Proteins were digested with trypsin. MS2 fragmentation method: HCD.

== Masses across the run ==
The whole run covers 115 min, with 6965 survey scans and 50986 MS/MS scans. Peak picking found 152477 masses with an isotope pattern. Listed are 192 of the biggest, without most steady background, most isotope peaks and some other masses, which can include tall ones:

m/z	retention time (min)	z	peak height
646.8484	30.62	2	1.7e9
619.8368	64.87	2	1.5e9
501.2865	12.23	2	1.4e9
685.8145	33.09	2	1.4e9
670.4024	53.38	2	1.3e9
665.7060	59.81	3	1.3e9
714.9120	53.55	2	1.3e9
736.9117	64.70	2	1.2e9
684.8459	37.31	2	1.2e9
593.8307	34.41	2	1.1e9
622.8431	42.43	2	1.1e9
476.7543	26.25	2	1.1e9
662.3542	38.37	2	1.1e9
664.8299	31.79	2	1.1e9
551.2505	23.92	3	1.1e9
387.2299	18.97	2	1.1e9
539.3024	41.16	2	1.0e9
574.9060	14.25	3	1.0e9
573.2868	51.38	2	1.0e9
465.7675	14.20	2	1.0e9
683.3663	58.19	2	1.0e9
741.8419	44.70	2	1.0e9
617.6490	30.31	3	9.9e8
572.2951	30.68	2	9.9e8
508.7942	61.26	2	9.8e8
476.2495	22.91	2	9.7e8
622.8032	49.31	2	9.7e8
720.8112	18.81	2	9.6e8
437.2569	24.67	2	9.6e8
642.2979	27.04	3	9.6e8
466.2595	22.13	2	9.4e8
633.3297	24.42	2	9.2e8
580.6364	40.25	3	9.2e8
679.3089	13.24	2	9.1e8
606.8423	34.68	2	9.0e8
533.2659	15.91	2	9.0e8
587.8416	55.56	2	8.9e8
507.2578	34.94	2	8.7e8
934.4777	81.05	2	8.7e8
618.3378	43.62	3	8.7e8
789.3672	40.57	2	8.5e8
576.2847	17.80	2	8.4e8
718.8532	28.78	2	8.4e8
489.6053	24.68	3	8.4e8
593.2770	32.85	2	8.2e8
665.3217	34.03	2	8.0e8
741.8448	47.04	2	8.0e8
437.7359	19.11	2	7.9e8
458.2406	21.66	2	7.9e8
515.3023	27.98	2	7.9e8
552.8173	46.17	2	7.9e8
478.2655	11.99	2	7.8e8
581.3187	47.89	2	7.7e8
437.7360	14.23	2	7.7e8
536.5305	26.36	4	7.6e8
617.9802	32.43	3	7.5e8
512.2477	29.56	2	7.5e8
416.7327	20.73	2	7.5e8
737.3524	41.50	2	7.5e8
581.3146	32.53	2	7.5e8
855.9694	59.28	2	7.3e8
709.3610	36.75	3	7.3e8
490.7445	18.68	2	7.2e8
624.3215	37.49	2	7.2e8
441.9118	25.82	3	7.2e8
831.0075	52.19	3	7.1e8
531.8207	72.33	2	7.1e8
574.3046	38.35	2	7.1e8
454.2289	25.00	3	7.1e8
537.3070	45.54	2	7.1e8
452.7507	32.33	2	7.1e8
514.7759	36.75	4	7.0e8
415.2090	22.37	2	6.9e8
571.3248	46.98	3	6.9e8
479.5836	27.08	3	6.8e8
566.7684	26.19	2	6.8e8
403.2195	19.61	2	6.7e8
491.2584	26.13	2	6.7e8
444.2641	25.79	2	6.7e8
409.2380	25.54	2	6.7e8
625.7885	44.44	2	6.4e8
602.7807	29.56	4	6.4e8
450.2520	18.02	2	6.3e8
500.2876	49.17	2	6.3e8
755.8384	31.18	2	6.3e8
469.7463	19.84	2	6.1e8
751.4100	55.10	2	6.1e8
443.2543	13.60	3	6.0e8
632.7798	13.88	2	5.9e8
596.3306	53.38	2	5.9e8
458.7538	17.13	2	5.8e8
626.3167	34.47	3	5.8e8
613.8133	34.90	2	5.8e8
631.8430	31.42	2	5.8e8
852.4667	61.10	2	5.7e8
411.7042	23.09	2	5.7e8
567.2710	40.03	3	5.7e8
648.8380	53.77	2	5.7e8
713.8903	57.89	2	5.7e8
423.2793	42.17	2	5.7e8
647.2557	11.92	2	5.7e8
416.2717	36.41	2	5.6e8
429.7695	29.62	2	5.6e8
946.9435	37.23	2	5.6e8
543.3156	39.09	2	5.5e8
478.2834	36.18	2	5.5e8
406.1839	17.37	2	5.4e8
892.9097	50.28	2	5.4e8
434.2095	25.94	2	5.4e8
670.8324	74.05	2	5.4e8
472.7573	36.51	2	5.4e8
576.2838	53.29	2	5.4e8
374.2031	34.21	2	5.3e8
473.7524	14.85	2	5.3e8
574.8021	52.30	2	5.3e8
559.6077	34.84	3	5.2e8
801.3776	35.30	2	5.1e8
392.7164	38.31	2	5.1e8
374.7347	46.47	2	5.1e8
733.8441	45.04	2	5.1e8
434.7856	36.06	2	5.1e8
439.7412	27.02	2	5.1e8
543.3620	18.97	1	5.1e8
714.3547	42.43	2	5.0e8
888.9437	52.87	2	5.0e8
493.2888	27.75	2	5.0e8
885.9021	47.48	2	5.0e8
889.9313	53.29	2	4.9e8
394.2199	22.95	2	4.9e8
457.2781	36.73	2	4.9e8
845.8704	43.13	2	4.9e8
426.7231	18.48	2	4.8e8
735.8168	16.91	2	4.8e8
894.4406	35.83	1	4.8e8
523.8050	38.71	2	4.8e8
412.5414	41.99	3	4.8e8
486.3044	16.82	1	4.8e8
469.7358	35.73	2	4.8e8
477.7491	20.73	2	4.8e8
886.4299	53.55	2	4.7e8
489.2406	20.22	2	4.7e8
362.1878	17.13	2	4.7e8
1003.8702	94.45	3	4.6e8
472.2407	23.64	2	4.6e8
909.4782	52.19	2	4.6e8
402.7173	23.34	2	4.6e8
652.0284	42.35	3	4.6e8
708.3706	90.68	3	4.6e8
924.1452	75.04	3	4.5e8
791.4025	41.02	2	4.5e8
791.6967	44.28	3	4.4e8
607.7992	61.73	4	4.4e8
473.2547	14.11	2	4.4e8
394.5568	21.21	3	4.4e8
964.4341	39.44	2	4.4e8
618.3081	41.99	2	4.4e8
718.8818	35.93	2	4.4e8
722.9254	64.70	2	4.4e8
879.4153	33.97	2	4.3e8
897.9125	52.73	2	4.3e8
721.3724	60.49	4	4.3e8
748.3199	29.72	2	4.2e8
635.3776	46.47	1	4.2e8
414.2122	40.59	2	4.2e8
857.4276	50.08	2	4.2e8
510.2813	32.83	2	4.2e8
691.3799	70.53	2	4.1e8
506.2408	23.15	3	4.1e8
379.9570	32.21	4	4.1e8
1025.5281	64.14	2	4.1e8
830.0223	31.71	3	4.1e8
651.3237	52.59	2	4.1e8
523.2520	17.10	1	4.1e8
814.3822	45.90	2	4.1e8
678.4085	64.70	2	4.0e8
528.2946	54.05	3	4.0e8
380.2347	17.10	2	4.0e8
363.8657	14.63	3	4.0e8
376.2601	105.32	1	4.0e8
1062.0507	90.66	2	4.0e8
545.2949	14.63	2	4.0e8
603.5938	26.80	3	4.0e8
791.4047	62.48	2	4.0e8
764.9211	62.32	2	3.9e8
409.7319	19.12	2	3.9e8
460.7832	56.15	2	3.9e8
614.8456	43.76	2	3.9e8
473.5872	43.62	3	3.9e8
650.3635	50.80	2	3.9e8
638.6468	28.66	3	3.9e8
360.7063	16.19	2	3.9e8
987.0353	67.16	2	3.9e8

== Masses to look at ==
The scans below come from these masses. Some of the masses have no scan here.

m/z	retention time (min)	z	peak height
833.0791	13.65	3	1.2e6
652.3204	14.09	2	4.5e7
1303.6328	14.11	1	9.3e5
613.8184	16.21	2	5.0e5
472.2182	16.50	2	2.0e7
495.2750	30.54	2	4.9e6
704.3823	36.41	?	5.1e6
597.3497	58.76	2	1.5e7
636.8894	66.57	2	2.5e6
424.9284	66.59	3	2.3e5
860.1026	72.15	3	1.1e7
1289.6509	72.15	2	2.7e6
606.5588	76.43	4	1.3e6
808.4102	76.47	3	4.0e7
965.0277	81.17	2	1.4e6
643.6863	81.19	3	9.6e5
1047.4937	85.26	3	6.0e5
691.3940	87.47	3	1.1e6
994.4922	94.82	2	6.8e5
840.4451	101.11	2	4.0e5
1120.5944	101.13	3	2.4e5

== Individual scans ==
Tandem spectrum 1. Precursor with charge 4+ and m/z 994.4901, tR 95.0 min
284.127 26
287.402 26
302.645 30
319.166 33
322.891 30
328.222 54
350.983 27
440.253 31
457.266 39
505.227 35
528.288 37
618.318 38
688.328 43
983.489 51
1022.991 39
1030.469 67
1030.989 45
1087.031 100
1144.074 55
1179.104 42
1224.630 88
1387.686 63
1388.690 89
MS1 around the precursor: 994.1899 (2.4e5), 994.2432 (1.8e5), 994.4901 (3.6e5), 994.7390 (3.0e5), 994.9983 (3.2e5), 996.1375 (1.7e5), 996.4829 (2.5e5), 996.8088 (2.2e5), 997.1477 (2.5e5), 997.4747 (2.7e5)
Explained peaks: [(319.166, "y3+ +GDK"), (505.227, "y5+ +DA"), (618.318, "y6+ +L"), (983.489, "y9+ +DHI"), (1224.630, "y12+ +GAI"), (1387.686, "y13+ +Y"), (1030.469, "y19++"), (1087.031, "y20++ +L"), (1179.104, "y22++ +AL"), (328.222, "b3+ +TII"), (457.266, "b4+ +E"), (1388.690, "y13+ iso1")]
Peptide call: TIIETTGC[Carbamidomethyl]TQAQAEIALLDTDNNLYGAIDHILDAGDK as its M+1 isotope
Match confidence: more likely than not
Alternative assignments: TIIETTGC[Carbamidomethyl]TQAQAEIALLDTDN[Deamidated]NLYGAIDHILDAGDK [less likely]
Deamidation and a 13C precursor both add about 1 Da.

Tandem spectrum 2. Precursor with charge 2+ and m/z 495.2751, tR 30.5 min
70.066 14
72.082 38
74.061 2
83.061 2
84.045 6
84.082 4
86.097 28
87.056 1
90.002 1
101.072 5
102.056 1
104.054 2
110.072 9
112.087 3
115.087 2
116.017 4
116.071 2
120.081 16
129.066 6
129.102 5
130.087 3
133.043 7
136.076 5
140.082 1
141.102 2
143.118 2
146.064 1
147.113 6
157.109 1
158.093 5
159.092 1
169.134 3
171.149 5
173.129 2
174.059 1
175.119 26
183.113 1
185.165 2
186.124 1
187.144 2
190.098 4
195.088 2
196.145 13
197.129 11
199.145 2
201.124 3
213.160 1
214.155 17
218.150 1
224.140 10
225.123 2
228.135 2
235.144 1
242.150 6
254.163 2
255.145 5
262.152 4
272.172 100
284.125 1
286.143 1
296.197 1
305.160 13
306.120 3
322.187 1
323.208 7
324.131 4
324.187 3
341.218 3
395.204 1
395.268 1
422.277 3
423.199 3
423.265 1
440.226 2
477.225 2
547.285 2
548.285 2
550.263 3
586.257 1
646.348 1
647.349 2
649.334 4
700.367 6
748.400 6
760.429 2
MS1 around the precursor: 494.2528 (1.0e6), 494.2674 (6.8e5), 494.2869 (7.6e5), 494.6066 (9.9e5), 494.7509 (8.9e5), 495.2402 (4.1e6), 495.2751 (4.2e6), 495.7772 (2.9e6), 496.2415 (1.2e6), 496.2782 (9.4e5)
Explained peaks: [(175.119, "y1+ +R"), (272.172, "y2+ +P"), (550.263, "y4+ +YD"), (649.334, "y5+ +V"), (748.400, "y6+ +V"), (242.150, "b2+ +QI"), (341.218, "b3+ +V"), (157.109, "y1-H2O+"), (158.093, "y1-NH3+"), (254.163, "y2-H2O+"), (255.145, "y2-NH3+"), (224.140, "b2-H2O+"), (225.123, "b2-NH3+"), (323.208, "b3-H2O+"), (422.277, "b4-H2O+"), (423.265, "b4-NH3+"), (700.367, "b6-H2O+"), (101.072, "a1+"), (214.155, "a2+"), (171.149, "internal VV-CO"), (185.165, "internal IV-CO"), (199.145, "internal VV"), (213.160, "internal IV"), (70.066, "P immonium"), (72.082, "V immonium"), (84.045, "Q-NH3 immonium"), (86.097, "L/I immonium"), (112.087, "R-NH3 immonium"), (136.076, "Y immonium")]
Peptide call: QIVVYDPR
Match confidence: almost certain

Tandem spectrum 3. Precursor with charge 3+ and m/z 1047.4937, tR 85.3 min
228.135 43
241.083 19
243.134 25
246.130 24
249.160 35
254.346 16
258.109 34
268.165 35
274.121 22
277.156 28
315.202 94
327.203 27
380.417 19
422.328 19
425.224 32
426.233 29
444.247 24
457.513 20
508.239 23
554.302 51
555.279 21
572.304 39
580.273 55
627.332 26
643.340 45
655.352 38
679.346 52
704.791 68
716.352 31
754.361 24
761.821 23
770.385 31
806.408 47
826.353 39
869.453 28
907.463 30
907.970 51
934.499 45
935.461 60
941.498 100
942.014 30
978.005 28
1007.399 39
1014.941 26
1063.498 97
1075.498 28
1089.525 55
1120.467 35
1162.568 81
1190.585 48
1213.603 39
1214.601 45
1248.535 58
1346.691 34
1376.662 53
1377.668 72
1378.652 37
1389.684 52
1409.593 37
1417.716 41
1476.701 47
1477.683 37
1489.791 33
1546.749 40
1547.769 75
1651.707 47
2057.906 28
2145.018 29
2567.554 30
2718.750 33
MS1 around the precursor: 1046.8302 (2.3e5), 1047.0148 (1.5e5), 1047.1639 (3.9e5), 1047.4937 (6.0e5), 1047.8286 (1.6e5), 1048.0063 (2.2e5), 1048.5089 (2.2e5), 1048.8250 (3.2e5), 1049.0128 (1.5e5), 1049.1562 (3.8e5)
Explained peaks: [(315.202, "y3+ +PAK"), (444.247, "y4+ +E"), (572.304, "y5+ +Q"), (643.340, "y6+ +A"), (806.408, "y7+ +Y"), (935.461, "y8+ +E"), (1063.498, "y9+ +Q"), (1162.568, "y10+ +V"), (1389.684, "y12+ +NL"), (277.156, "b2+ +LY"), (1007.399, "b8+"), (1120.467, "b9+ +L"), (1248.535, "b10+ +Q"), (704.791, "b11++ +C[Carbamidomethyl]"), (426.233, "y4-H2O+"), (554.302, "y5-H2O+"), (555.279, "y5-NH3+"), (1190.585, "y20-H2O++"), (249.160, "a2+"), (327.203, "internal VNL")]
Peptide call: LYMDSMHELQC[Carbamidomethyl]LEVNLVQEYAQEPAK as its M+2 isotope
Match confidence: almost certain

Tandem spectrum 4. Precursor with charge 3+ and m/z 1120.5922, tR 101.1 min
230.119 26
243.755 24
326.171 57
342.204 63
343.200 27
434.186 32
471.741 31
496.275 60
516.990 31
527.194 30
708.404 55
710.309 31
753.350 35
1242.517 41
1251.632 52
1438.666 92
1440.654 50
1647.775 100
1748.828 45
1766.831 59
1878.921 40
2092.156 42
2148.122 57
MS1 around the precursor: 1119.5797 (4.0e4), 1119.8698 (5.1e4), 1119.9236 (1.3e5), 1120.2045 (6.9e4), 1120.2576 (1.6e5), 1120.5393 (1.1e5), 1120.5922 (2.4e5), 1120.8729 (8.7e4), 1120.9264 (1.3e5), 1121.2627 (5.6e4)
Explained peaks: [(708.404, "y6+"), (1438.666, "y12+"), (1878.921, "y16+"), (2148.122, "y19+ +GVL"), (342.204, "b3+ +DLL"), (1748.828, "y15-NH3+"), (496.275, "b5-H2O+")]
Peptide call: DLLATLNQVEIGVLINNVGMSYEYPDVLHK as its M+2 isotope
Match confidence: about even

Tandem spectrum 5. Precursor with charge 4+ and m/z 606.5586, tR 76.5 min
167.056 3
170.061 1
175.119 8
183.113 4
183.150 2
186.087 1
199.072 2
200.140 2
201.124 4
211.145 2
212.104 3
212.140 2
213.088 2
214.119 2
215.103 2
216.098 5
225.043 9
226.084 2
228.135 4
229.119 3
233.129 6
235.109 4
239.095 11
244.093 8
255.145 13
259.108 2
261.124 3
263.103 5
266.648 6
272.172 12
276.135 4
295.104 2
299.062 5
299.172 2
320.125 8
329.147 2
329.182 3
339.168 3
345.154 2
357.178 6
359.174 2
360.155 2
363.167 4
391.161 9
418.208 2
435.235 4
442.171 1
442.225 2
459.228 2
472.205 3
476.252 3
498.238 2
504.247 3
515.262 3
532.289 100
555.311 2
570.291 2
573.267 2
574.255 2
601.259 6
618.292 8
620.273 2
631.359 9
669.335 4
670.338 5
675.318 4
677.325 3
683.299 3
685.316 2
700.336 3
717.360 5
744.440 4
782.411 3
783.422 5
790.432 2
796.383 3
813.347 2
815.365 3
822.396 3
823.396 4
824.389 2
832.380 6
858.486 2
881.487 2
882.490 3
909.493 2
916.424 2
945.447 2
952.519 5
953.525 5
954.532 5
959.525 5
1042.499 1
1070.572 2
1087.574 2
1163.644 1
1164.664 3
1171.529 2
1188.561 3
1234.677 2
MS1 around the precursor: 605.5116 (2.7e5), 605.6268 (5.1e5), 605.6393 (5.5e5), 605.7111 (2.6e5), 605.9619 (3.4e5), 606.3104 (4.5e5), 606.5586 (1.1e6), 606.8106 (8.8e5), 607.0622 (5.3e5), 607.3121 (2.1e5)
Explained peaks: [(175.119, "y1+ +R"), (272.172, "y2+ +P"), (435.235, "y3+ +Y"), (532.289, "y4+ +P"), (266.648, "y4++"), (631.359, "y5+ +V"), (744.440, "y6+ +L"), (858.486, "y7+ +N"), (959.525, "y8+ +T"), (263.103, "b2+ +FD"), (320.125, "b3+ +G"), (391.161, "b4+ +A"), (504.247, "b5+ +L"), (618.292, "b6+ +N"), (717.360, "b7+ +V"), (832.380, "b8+ +D"), (1188.561, "b11+ +LNE"), (255.145, "y2-NH3+"), (418.208, "y3-NH3+"), (515.262, "y4-NH3+"), (1070.572, "y9-NH3+"), (601.259, "b6-NH3+"), (700.336, "b7-NH3+"), (815.365, "b8-NH3+"), (1171.529, "b11-NH3+"), (235.109, "a2+"), (363.167, "a4+"), (476.252, "a5+"), (200.140, "internal LN-CO"), (201.124, "internal DL-CO"), (214.119, "internal NV"), (215.103, "internal VD"), (216.098, "internal TN"), (226.084, "internal NE-H2O"), (228.135, "internal LN"), (229.119, "internal DL"), (233.129, "internal PY-CO"), (244.093, "internal NE"), (261.124, "internal PY"), (276.135, "internal FQ"), (299.172, "internal ALN"), (329.147, "internal NVD"), (329.182, "internal TNL"), (339.168, "internal LNE-H2O"), (357.178, "internal LNE"), (472.205, "internal DLNE")]
Peptide call: FDGALNVDLNEFQTNLVPYPR as its M+1 isotope
Match confidence: highly likely

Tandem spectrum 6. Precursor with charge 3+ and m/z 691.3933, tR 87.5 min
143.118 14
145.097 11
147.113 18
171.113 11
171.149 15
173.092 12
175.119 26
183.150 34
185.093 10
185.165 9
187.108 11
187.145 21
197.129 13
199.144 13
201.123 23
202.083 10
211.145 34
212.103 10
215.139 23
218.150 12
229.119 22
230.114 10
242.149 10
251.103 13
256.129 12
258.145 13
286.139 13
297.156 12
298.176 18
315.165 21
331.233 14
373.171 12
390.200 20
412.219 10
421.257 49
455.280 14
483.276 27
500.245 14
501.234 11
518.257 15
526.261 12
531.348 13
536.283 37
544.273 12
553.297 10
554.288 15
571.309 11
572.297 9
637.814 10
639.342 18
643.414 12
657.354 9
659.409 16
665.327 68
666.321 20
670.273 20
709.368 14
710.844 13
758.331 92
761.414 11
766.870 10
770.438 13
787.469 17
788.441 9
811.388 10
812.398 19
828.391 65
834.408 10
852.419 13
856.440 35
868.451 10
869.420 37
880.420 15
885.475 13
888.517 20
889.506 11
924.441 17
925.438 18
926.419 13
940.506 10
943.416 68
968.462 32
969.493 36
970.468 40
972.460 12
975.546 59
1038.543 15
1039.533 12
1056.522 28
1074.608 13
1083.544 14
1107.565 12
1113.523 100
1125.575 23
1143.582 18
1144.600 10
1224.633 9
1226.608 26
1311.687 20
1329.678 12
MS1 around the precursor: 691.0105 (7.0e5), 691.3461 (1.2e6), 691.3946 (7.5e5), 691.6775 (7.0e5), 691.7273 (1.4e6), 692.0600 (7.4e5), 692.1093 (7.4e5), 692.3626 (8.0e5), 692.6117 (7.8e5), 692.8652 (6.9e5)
Explained peaks: [(147.113, "y1+ +K"), (218.150, "y2+ +A"), (331.233, "y3+ +L"), (531.348, "y5+ +SI"), (659.409, "y6+ +Q"), (787.469, "y7+ +Q"), (888.517, "y8+ +T"), (975.546, "y9+ +S"), (1074.608, "y10+ +V"), (202.083, "b2+ +NS"), (315.165, "b3+ +I"), (544.273, "b5+ +QT"), (657.354, "b6+ +I"), (770.438, "b7+ +L"), (885.475, "b8+ +D"), (201.123, "y2-NH3+"), (297.156, "b3-H2O+"), (526.261, "b5-H2O+"), (639.342, "b6-H2O+"), (868.451, "b8-NH3+")]
Peptide call: NSIQTILDLVSTQQSILAK
Match confidence: almost certain

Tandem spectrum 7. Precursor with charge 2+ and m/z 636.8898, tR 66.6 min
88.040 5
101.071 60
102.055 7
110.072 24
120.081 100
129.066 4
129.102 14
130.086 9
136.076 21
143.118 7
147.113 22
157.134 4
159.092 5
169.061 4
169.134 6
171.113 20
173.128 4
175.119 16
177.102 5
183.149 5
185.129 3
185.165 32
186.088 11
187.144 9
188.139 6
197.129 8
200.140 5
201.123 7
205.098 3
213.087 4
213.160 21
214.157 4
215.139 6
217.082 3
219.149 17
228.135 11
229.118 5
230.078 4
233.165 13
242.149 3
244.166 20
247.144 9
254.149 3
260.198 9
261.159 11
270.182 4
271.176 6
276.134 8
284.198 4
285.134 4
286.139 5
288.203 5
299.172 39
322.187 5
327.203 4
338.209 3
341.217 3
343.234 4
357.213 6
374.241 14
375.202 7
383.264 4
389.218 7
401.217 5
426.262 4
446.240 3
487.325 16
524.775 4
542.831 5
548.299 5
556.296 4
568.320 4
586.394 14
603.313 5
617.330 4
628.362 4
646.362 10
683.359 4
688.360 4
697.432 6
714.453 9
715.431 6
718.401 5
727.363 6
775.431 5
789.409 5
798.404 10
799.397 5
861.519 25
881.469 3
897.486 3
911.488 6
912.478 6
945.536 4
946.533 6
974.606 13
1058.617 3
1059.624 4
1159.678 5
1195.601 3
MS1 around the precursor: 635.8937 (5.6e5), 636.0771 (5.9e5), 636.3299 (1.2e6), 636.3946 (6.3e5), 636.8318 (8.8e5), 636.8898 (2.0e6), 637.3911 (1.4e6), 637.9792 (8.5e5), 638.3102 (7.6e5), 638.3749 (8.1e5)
Explained peaks: [(147.113, "y1+ +K"), (260.198, "y2+ +I"), (374.241, "y3+ +N"), (487.325, "y4+ +L"), (586.394, "y5+ +V"), (714.453, "y6+ +Q"), (861.519, "y7+ +F"), (974.606, "y8+ +L"), (1159.678, "y10+ +GQ"), (171.113, "b2+ +LG"), (299.172, "b3+ +Q"), (129.102, "y1-H2O+"), (130.086, "y1-NH3+"), (357.213, "y3-NH3+"), (697.432, "y6-NH3+"), (143.118, "a2+"), (271.176, "a3+"), (327.203, "internal VLN"), (341.217, "internal QVL"), (389.218, "internal QLF"), (446.240, "internal GQLF"), (101.071, "Q immonium"), (120.081, "F immonium")]
Peptide call: LGQLFQVLNIK
Match confidence: almost certain
Likely co-fragmented peptide: FVQPTAGFDNVAVFHLAGNPFHR (4+), giving y1+ 175.119, b2+ 247.144, b3+ 375.202, y4+ 556.296, y6+ 727.363, y7+ 798.404, y8+ 911.488

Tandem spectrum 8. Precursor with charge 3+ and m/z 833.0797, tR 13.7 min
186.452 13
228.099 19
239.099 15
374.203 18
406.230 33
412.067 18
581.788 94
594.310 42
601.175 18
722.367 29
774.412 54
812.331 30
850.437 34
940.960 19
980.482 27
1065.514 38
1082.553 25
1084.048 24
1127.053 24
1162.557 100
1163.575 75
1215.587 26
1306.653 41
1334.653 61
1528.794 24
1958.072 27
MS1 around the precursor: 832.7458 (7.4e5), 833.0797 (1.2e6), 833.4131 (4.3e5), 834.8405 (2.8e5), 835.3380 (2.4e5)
Explained peaks: [(406.230, "y4+"), (594.310, "y6+ +ST"), (722.367, "y7+ +Q"), (1065.514, "y10+ +SQQ"), (581.788, "y11++ +P"), (1082.553, "y21++"), (774.412, "b8+"), (1334.653, "b14+"), (228.099, "b3-H2O+"), (1215.587, "b13-H2O+"), (1306.653, "a14+")]
Peptide call: ASSSTALRPSTSSTPSQQQSTSTAK as its M+1 isotope
Match confidence: highly likely

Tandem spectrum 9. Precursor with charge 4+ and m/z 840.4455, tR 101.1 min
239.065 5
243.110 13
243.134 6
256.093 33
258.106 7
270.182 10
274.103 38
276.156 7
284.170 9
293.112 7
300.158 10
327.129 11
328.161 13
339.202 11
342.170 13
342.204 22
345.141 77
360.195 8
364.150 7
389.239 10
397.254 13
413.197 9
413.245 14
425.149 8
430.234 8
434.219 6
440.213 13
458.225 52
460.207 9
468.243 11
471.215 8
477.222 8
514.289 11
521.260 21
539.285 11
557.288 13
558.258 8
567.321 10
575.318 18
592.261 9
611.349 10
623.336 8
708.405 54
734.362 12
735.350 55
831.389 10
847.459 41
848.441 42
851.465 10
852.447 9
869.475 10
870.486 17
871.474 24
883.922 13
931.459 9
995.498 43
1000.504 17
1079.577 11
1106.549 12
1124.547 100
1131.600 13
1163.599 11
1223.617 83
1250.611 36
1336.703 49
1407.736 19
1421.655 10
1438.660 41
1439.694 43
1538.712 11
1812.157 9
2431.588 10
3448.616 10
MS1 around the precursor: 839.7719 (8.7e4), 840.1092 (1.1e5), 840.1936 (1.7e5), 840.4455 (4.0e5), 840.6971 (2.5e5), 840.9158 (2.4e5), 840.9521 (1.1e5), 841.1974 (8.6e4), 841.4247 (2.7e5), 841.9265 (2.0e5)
Explained peaks: [(284.170, "y2+ +HK"), (397.254, "y3+ +L"), (611.349, "y5+ +DV"), (708.405, "y6+ +P"), (871.474, "y7+ +Y"), (1000.504, "y8+ +E"), (1250.611, "y10+ +SY"), (1438.660, "y12+ +GM"), (342.204, "b3+ +DLL"), (413.245, "b4+ +A"), (514.289, "b5+ +T"), (869.475, "b8+ +LNQ"), (1421.655, "y12-NH3+"), (931.459, "y16-NH3++"), (851.465, "b8-H2O+"), (852.447, "b8-NH3+"), (1079.577, "b10-H2O+"), (270.182, "internal IGV"), (300.158, "internal EIG"), (328.161, "internal NNV"), (870.486, "b8+ iso1")]
Peptide call: DLLATLNQVEIGVLINNVGMSYEYPDVLHK as its M+1 isotope
Match confidence: more likely than not
Alternative assignments: DLLATLNQVEIGVLIN[Deamidated]NVGMSYEYPDVLHK [less likely]; DLLATLNQVEIGVLINN[Deamidated]VGMSYEYPDVLHK [less likely]
Deamidation and a 13C precursor both add about 1 Da.

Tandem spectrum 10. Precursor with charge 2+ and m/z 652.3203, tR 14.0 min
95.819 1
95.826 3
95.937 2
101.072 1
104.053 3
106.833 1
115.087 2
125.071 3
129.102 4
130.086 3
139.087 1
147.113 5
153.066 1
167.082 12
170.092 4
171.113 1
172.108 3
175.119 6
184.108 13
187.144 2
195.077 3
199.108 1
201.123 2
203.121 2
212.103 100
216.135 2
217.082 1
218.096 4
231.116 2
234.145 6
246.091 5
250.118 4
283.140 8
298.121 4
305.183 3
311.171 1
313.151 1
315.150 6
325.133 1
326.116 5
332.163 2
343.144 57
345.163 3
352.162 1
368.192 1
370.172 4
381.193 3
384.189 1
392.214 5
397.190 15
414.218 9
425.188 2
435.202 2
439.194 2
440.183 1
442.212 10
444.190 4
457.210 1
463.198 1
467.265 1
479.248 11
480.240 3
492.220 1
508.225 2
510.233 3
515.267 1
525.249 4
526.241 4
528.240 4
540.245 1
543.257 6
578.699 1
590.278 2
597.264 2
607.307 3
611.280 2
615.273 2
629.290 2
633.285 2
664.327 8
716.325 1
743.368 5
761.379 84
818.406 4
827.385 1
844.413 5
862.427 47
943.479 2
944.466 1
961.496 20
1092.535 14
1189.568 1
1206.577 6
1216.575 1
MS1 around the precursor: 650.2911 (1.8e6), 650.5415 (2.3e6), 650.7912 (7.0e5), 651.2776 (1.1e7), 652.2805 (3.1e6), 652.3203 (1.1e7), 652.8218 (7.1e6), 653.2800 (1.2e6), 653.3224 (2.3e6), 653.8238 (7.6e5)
Explained peaks: [(147.113, "y1+ +K"), (234.145, "y2+ +S"), (305.183, "y3+ +A"), (392.214, "y4+ +S"), (479.248, "y5+ +S"), (607.307, "y6+ +Q"), (664.327, "y7+ +G"), (761.379, "y8+ +P"), (381.193, "y8++"), (862.427, "y9+ +T"), (961.496, "y10+ +V"), (1092.535, "y11+ +M"), (1206.577, "y12+ +N"), (212.103, "b2+ +PN"), (343.144, "b3+ +M"), (442.212, "b4+ +V"), (543.257, "b5+ +T"), (129.102, "y1-H2O+"), (130.086, "y1-NH3+"), (216.135, "y2-H2O+"), (590.278, "y6-NH3+"), (743.368, "y8-H2O+"), (844.413, "y9-H2O+"), (943.479, "y10-H2O+"), (944.466, "y10-NH3+"), (195.077, "b2-NH3+"), (325.133, "b3-H2O+"), (326.116, "b3-NH3+"), (425.188, "b4-NH3+"), (525.249, "b5-H2O+"), (184.108, "a2+"), (315.150, "a3+"), (414.218, "a4+"), (515.267, "a5+"), (171.113, "internal TP-CO"), (199.108, "internal TP"), (201.123, "internal VT"), (203.121, "internal MV-CO"), (218.096, "internal NM-CO"), (231.116, "internal MV"), (246.091, "internal NM"), (283.140, "internal PGQ"), (332.163, "internal MVT"), (370.172, "internal PGQS"), (384.189, "internal TPGQ"), (528.240, "internal PGQSSA"), (101.072, "Q immonium"), (104.053, "M immonium")]
Peptide call: PNMVTPGQSSASK
Match confidence: almost certain

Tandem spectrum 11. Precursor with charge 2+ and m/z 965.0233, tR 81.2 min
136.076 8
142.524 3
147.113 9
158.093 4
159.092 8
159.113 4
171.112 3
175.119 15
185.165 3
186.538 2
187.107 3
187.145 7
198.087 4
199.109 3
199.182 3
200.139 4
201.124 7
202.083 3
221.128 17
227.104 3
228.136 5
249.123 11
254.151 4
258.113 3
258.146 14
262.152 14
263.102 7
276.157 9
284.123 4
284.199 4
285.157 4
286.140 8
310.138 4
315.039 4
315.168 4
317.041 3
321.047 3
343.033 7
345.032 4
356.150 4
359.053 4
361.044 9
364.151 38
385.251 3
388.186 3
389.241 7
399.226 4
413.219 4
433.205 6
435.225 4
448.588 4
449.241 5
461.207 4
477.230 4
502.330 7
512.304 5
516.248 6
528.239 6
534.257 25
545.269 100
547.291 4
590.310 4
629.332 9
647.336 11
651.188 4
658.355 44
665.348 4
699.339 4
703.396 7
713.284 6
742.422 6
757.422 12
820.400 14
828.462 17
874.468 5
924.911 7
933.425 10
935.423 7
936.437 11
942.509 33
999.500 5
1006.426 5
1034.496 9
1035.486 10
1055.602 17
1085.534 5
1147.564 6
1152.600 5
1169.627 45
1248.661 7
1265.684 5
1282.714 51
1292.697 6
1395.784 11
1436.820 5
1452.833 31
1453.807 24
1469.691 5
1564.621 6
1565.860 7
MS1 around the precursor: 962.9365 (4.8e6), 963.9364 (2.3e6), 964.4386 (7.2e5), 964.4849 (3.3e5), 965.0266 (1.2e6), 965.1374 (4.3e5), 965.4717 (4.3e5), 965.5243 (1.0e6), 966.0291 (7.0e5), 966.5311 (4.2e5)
Explained peaks: [(175.119, "y1+ +R"), (262.152, "y2+ +S"), (545.269, "y5+ +PGE"), (658.355, "y6+ +L"), (757.422, "y7+ +V"), (828.462, "y8+ +A"), (942.509, "y9+ +N"), (1055.602, "y10+ +I"), (1169.627, "y11+ +N"), (1282.714, "y12+ +L"), (1395.784, "y13+ +I"), (1452.833, "y14+ +G"), (249.123, "b2+ +TF"), (364.151, "b3+ +D"), (477.230, "b4+ +I"), (534.257, "b5+ +G"), (647.336, "b6+ +I"), (874.468, "b8+ +LN"), (158.093, "y1-NH3+"), (528.239, "y5-NH3+"), (1152.600, "y11-NH3+"), (1265.684, "y12-NH3+"), (516.248, "b5-H2O+"), (629.332, "b6-H2O+"), (742.422, "b7-H2O+"), (221.128, "a2+"), (449.241, "a4+"), (171.112, "internal IG"), (200.139, "internal LN-CO"), (228.136, "internal LN"), (263.102, "internal FD"), (284.123, "internal PGE"), (284.199, "internal IGI"), (285.157, "internal NAV"), (286.140, "internal DIG"), (399.226, "internal DIGI"), (413.219, "internal NINA")]
Peptide call: TFDIGILNINAVLPGESR
Match confidence: almost certain

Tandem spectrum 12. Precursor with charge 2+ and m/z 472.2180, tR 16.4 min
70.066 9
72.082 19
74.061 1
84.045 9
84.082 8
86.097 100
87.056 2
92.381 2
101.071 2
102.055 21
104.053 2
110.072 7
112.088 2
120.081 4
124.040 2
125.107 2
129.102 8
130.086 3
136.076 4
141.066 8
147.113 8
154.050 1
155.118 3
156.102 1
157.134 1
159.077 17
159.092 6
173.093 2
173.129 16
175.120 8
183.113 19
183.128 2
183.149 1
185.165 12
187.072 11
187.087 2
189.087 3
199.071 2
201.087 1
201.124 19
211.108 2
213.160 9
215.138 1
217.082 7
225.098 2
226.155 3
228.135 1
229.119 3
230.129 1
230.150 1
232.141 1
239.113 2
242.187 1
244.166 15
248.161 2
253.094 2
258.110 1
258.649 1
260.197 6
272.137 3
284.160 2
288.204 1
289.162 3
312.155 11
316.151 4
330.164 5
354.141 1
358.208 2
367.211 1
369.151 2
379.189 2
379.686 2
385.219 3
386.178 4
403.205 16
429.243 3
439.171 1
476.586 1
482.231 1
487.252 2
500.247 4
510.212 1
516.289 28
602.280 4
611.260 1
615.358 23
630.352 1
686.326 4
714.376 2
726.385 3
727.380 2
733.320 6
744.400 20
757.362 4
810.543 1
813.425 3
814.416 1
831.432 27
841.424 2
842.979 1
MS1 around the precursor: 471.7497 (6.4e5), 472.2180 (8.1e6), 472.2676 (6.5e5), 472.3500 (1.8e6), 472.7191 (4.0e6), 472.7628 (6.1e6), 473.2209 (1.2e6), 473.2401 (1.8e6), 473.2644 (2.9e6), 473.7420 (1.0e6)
Explained peaks: [(147.113, "y1+ +K"), (248.161, "y2+ +T"), (385.219, "y3+ +H"), (500.247, "y4+ +D"), (686.326, "y5+ +W"), (757.362, "y6+ +A"), (379.189, "y6++"), (187.072, "b2+ +GE"), (258.110, "b3+ +A"), (129.102, "y1-H2O+"), (130.086, "y1-NH3+"), (230.150, "y2-H2O+"), (367.211, "y3-H2O+"), (159.077, "a2+"), (74.061, "T immonium"), (84.045, "E-H2O immonium"), (84.082, "K-NH3 immonium"), (102.055, "E immonium"), (110.072, "H immonium"), (159.092, "W immonium")]
Peptide call: GEAWDHTK
Match confidence: highly likely

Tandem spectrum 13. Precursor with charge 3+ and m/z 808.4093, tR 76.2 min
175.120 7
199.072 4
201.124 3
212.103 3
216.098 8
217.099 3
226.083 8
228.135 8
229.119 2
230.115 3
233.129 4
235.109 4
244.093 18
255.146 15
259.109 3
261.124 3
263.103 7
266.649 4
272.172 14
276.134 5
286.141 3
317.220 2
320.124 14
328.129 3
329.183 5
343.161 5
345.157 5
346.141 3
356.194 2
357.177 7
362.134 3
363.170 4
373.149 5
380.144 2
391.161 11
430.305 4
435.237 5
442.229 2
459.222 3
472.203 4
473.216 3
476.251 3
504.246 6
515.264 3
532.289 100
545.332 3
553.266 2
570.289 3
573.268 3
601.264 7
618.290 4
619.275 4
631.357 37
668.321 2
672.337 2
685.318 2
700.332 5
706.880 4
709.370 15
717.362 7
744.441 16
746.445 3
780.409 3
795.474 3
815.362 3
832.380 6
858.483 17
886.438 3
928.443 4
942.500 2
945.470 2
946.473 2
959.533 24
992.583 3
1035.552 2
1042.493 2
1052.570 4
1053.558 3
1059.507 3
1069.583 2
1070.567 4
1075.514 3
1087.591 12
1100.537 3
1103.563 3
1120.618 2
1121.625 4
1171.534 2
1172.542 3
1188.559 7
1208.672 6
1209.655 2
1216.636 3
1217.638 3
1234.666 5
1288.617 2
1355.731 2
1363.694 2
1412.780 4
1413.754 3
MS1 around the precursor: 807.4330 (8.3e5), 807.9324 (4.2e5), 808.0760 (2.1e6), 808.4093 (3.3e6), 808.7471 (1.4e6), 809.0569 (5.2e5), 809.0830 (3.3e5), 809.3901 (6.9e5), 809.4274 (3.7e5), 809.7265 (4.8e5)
Explained peaks: [(175.120, "y1+ +R"), (272.172, "y2+ +P"), (435.237, "y3+ +Y"), (532.289, "y4+ +P"), (266.649, "y4++"), (631.357, "y5+ +V"), (744.441, "y6+ +L"), (858.483, "y7+ +N"), (959.533, "y8+ +T"), (1087.591, "y9+ +Q"), (1234.666, "y10+ +F"), (1363.694, "y11+ +E"), (263.103, "b2+ +FD"), (320.124, "b3+ +G"), (391.161, "b4+ +A"), (504.246, "b5+ +L"), (618.290, "b6+ +N"), (717.362, "b7+ +V"), (832.380, "b8+ +D"), (945.470, "b9+ +L"), (1059.507, "b10+ +N"), (1188.559, "b11+ +E"), (255.146, "y2-NH3+"), (515.264, "y4-NH3+"), (942.500, "y8-NH3+"), (1069.583, "y9-H2O+"), (1070.567, "y9-NH3+"), (1217.638, "y10-NH3+"), (373.149, "b4-H2O+"), (601.264, "b6-NH3+"), (700.332, "b7-NH3+"), (815.362, "b8-NH3+"), (928.443, "b9-NH3+"), (1042.493, "b10-NH3+"), (1171.534, "b11-NH3+"), (235.109, "a2+"), (476.251, "a5+"), (201.124, "internal DL-CO"), (212.103, "internal QT-H2O"), (216.098, "internal TN"), (228.135, "internal LN"), (229.119, "internal DL"), (230.115, "internal QT"), (233.129, "internal PY-CO"), (261.124, "internal PY"), (276.134, "internal FQ"), (329.183, "internal TNL"), (343.161, "internal DLN"), (356.194, "internal GALN"), (357.177, "internal LNE"), (442.229, "internal LNVD"), (472.203, "internal DLNE"), (217.099, "internal TN iso1"), (946.473, "b9+ iso1"), (1172.542, "b11-NH3+ iso1")]
Peptide call: FDGALNVDLNEFQTNLVPYPR as its M+1 isotope
Match confidence: highly likely
Likely co-fragmented peptide: ENFSDTGNFGFGVQEHIDLGIK (3+), giving b2+ 244.093, y3+ 317.220, y4+ 430.305, y5+ 545.332, y7+ 795.474, y9+ 1052.570, y11+ 1208.672, y12+ 1355.731

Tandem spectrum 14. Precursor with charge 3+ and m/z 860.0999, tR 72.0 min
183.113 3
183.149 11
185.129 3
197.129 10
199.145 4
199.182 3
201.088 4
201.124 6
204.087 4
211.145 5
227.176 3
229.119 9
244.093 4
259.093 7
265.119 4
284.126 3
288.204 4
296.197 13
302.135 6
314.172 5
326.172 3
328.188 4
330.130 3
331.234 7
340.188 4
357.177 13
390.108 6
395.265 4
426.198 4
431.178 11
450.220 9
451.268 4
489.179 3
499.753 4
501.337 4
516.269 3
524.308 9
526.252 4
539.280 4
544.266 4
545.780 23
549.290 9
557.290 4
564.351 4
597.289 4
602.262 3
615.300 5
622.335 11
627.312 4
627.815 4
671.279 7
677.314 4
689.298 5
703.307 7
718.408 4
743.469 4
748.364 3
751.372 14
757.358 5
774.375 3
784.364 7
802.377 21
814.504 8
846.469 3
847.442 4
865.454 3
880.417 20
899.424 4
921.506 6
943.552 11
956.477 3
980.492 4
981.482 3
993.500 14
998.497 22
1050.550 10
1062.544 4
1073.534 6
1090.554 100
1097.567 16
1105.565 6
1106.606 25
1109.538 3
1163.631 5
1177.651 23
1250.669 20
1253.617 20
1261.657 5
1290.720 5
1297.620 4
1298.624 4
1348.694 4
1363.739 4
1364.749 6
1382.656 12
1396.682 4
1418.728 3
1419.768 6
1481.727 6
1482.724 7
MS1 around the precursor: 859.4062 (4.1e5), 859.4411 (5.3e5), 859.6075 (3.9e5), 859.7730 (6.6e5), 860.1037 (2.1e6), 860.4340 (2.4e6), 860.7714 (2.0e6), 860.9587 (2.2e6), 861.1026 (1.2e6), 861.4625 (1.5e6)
Explained peaks: [(288.204, "y2+ +LR"), (451.268, "y3+ +Y"), (622.335, "y5+ +NG"), (751.372, "y6+ +E"), (880.417, "y7+ +E"), (993.500, "y8+ +I"), (1090.554, "y9+ +P"), (545.780, "y9++"), (1253.617, "y10+ +Y"), (627.312, "y10++"), (1382.656, "y11+ +E"), (1481.727, "y12+ +V"), (201.124, "b2+ +LS"), (703.307, "b6+"), (802.377, "b7+ +V"), (899.424, "b8+ +P"), (998.497, "b9+ +V"), (1097.567, "b10+ +V"), (1073.534, "y9-NH3+"), (183.113, "b2-H2O+"), (296.197, "b3-H2O+"), (784.364, "b7-H2O+"), (980.492, "b9-H2O+"), (183.149, "internal PI-CO"), (197.129, "internal VP"), (199.145, "internal VV"), (211.145, "internal PI"), (229.119, "internal VE"), (244.093, "internal EN"), (259.093, "internal EE"), (328.188, "internal VVE"), (340.188, "internal PIE"), (390.108, "internal C[Carbamidomethyl]ND"), (395.265, "internal VPVV"), (426.198, "internal NDVP"), (489.179, "internal C[Carbamidomethyl]NDV"), (524.308, "internal PVVVE"), (627.815, "y10++ iso1"), (1482.724, "y12+ iso1")]
Peptide call: LSLC[Carbamidomethyl]NDVPVVVEYPIEENGYLR
Match confidence: almost certain
Likely co-fragmented peptide: TAEELAYEAELAVLAK (2+), giving b3+ 302.135, y3+ 331.234, b4+ 431.178, y5+ 501.337, b5+ 544.266, b6+ 615.300, y7+ 743.469, y8+ 814.504, y9+ 943.552, y10+ 1106.606, y11+ 1177.651, y13+ 1419.768

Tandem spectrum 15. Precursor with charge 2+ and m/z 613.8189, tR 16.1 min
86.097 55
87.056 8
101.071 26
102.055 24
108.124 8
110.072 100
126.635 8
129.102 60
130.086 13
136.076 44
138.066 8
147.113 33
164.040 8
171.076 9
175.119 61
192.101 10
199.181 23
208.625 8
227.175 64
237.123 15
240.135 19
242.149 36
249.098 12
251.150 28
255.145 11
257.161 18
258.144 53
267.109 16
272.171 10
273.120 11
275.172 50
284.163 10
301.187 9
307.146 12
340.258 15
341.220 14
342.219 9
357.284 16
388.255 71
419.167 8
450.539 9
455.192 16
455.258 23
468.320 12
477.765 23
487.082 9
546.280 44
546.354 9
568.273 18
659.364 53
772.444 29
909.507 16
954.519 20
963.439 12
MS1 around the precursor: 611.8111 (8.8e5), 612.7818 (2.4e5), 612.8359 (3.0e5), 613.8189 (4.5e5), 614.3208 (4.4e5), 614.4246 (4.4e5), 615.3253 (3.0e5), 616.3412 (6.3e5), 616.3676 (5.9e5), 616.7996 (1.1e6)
Explained peaks: [(175.119, "y1+ +R"), (546.280, "y4+ +HAY"), (659.364, "y5+ +L"), (772.444, "y6+ +L"), (909.507, "y7+ +H"), (455.258, "y7++"), (455.192, "b4+"), (568.273, "b5+ +L"), (171.076, "b2-H2O+"), (86.097, "L/I immonium"), (102.055, "E immonium"), (110.072, "H immonium"), (136.076, "Y immonium")]
Peptide call: STEHLLHAYR
Match confidence: almost certain

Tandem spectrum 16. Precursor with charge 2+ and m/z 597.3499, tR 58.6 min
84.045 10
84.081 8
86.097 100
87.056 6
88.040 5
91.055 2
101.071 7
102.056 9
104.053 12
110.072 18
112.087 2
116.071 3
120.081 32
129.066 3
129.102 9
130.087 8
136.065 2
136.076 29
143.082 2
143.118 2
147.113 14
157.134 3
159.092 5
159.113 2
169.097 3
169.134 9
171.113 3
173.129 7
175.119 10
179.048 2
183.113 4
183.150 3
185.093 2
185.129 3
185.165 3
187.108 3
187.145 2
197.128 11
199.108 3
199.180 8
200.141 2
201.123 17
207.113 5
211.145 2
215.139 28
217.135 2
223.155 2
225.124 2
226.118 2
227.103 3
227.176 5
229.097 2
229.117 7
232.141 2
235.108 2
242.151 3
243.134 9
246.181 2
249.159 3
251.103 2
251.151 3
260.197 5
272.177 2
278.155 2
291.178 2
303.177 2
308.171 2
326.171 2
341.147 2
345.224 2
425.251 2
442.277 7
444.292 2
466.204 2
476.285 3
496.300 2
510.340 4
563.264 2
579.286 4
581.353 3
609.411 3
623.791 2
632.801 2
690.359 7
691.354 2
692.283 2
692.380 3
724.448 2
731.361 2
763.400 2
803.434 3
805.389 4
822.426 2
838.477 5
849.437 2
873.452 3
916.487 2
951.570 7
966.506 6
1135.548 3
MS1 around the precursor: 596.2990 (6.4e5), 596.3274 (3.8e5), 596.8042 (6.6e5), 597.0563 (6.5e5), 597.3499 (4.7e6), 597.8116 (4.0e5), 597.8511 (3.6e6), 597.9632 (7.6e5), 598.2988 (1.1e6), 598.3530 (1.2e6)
Explained peaks: [(147.113, "y1+ +K"), (260.197, "y2+ +I"), (510.340, "y4+ +HL"), (609.411, "y5+ +V"), (724.448, "y6+ +D"), (838.477, "y7+ +N"), (951.570, "y8+ +L"), (476.285, "y8++"), (243.134, "b2+ +EI"), (129.102, "y1-H2O+"), (130.087, "y1-NH3+"), (225.124, "b2-H2O+"), (916.487, "b8-H2O+"), (102.056, "a1+"), (215.139, "a2+"), (466.204, "internal NDVH"), (84.045, "E-H2O immonium"), (84.081, "K-NH3 immonium"), (86.097, "L/I immonium"), (87.056, "N immonium"), (88.040, "D immonium"), (110.072, "H immonium")]
Peptide call: EILNDVHLIK
Match confidence: highly likely

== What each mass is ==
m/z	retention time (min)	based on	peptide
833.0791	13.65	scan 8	ASSSTALRPSTSSTPSQQQSTSTAK as its M+1 isotope
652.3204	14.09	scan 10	PNMVTPGQSSASK
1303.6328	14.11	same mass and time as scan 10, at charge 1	PNMVTPGQSSASK
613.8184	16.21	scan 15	STEHLLHAYR
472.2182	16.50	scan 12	GEAWDHTK
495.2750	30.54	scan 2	QIVVYDPR
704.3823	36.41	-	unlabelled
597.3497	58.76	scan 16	EILNDVHLIK
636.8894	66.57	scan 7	LGQLFQVLNIK
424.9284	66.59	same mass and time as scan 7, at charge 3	LGQLFQVLNIK
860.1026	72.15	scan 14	LSLC[Carbamidomethyl]NDVPVVVEYPIEENGYLR
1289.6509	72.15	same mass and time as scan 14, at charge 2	LSLC[Carbamidomethyl]NDVPVVVEYPIEENGYLR
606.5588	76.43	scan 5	FDGALNVDLNEFQTNLVPYPR as its M+1 isotope
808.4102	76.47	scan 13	FDGALNVDLNEFQTNLVPYPR as its M+1 isotope
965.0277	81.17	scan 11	TFDIGILNINAVLPGESR
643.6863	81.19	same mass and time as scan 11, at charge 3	TFDIGILNINAVLPGESR
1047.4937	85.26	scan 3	LYMDSMHELQC[Carbamidomethyl]LEVNLVQEYAQEPAK as its M+2 isotope
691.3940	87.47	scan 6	NSIQTILDLVSTQQSILAK
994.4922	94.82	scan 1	TIIETTGC[Carbamidomethyl]TQAQAEIALLDTDNNLYGAIDHILDAGDK as its M+1 isotope (uncertain)
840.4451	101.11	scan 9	DLLATLNQVEIGVLINNVGMSYEYPDVLHK as its M+1 isotope (uncertain)
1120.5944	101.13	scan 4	DLLATLNQVEIGVLINNVGMSYEYPDVLHK as its M+2 isotope (uncertain)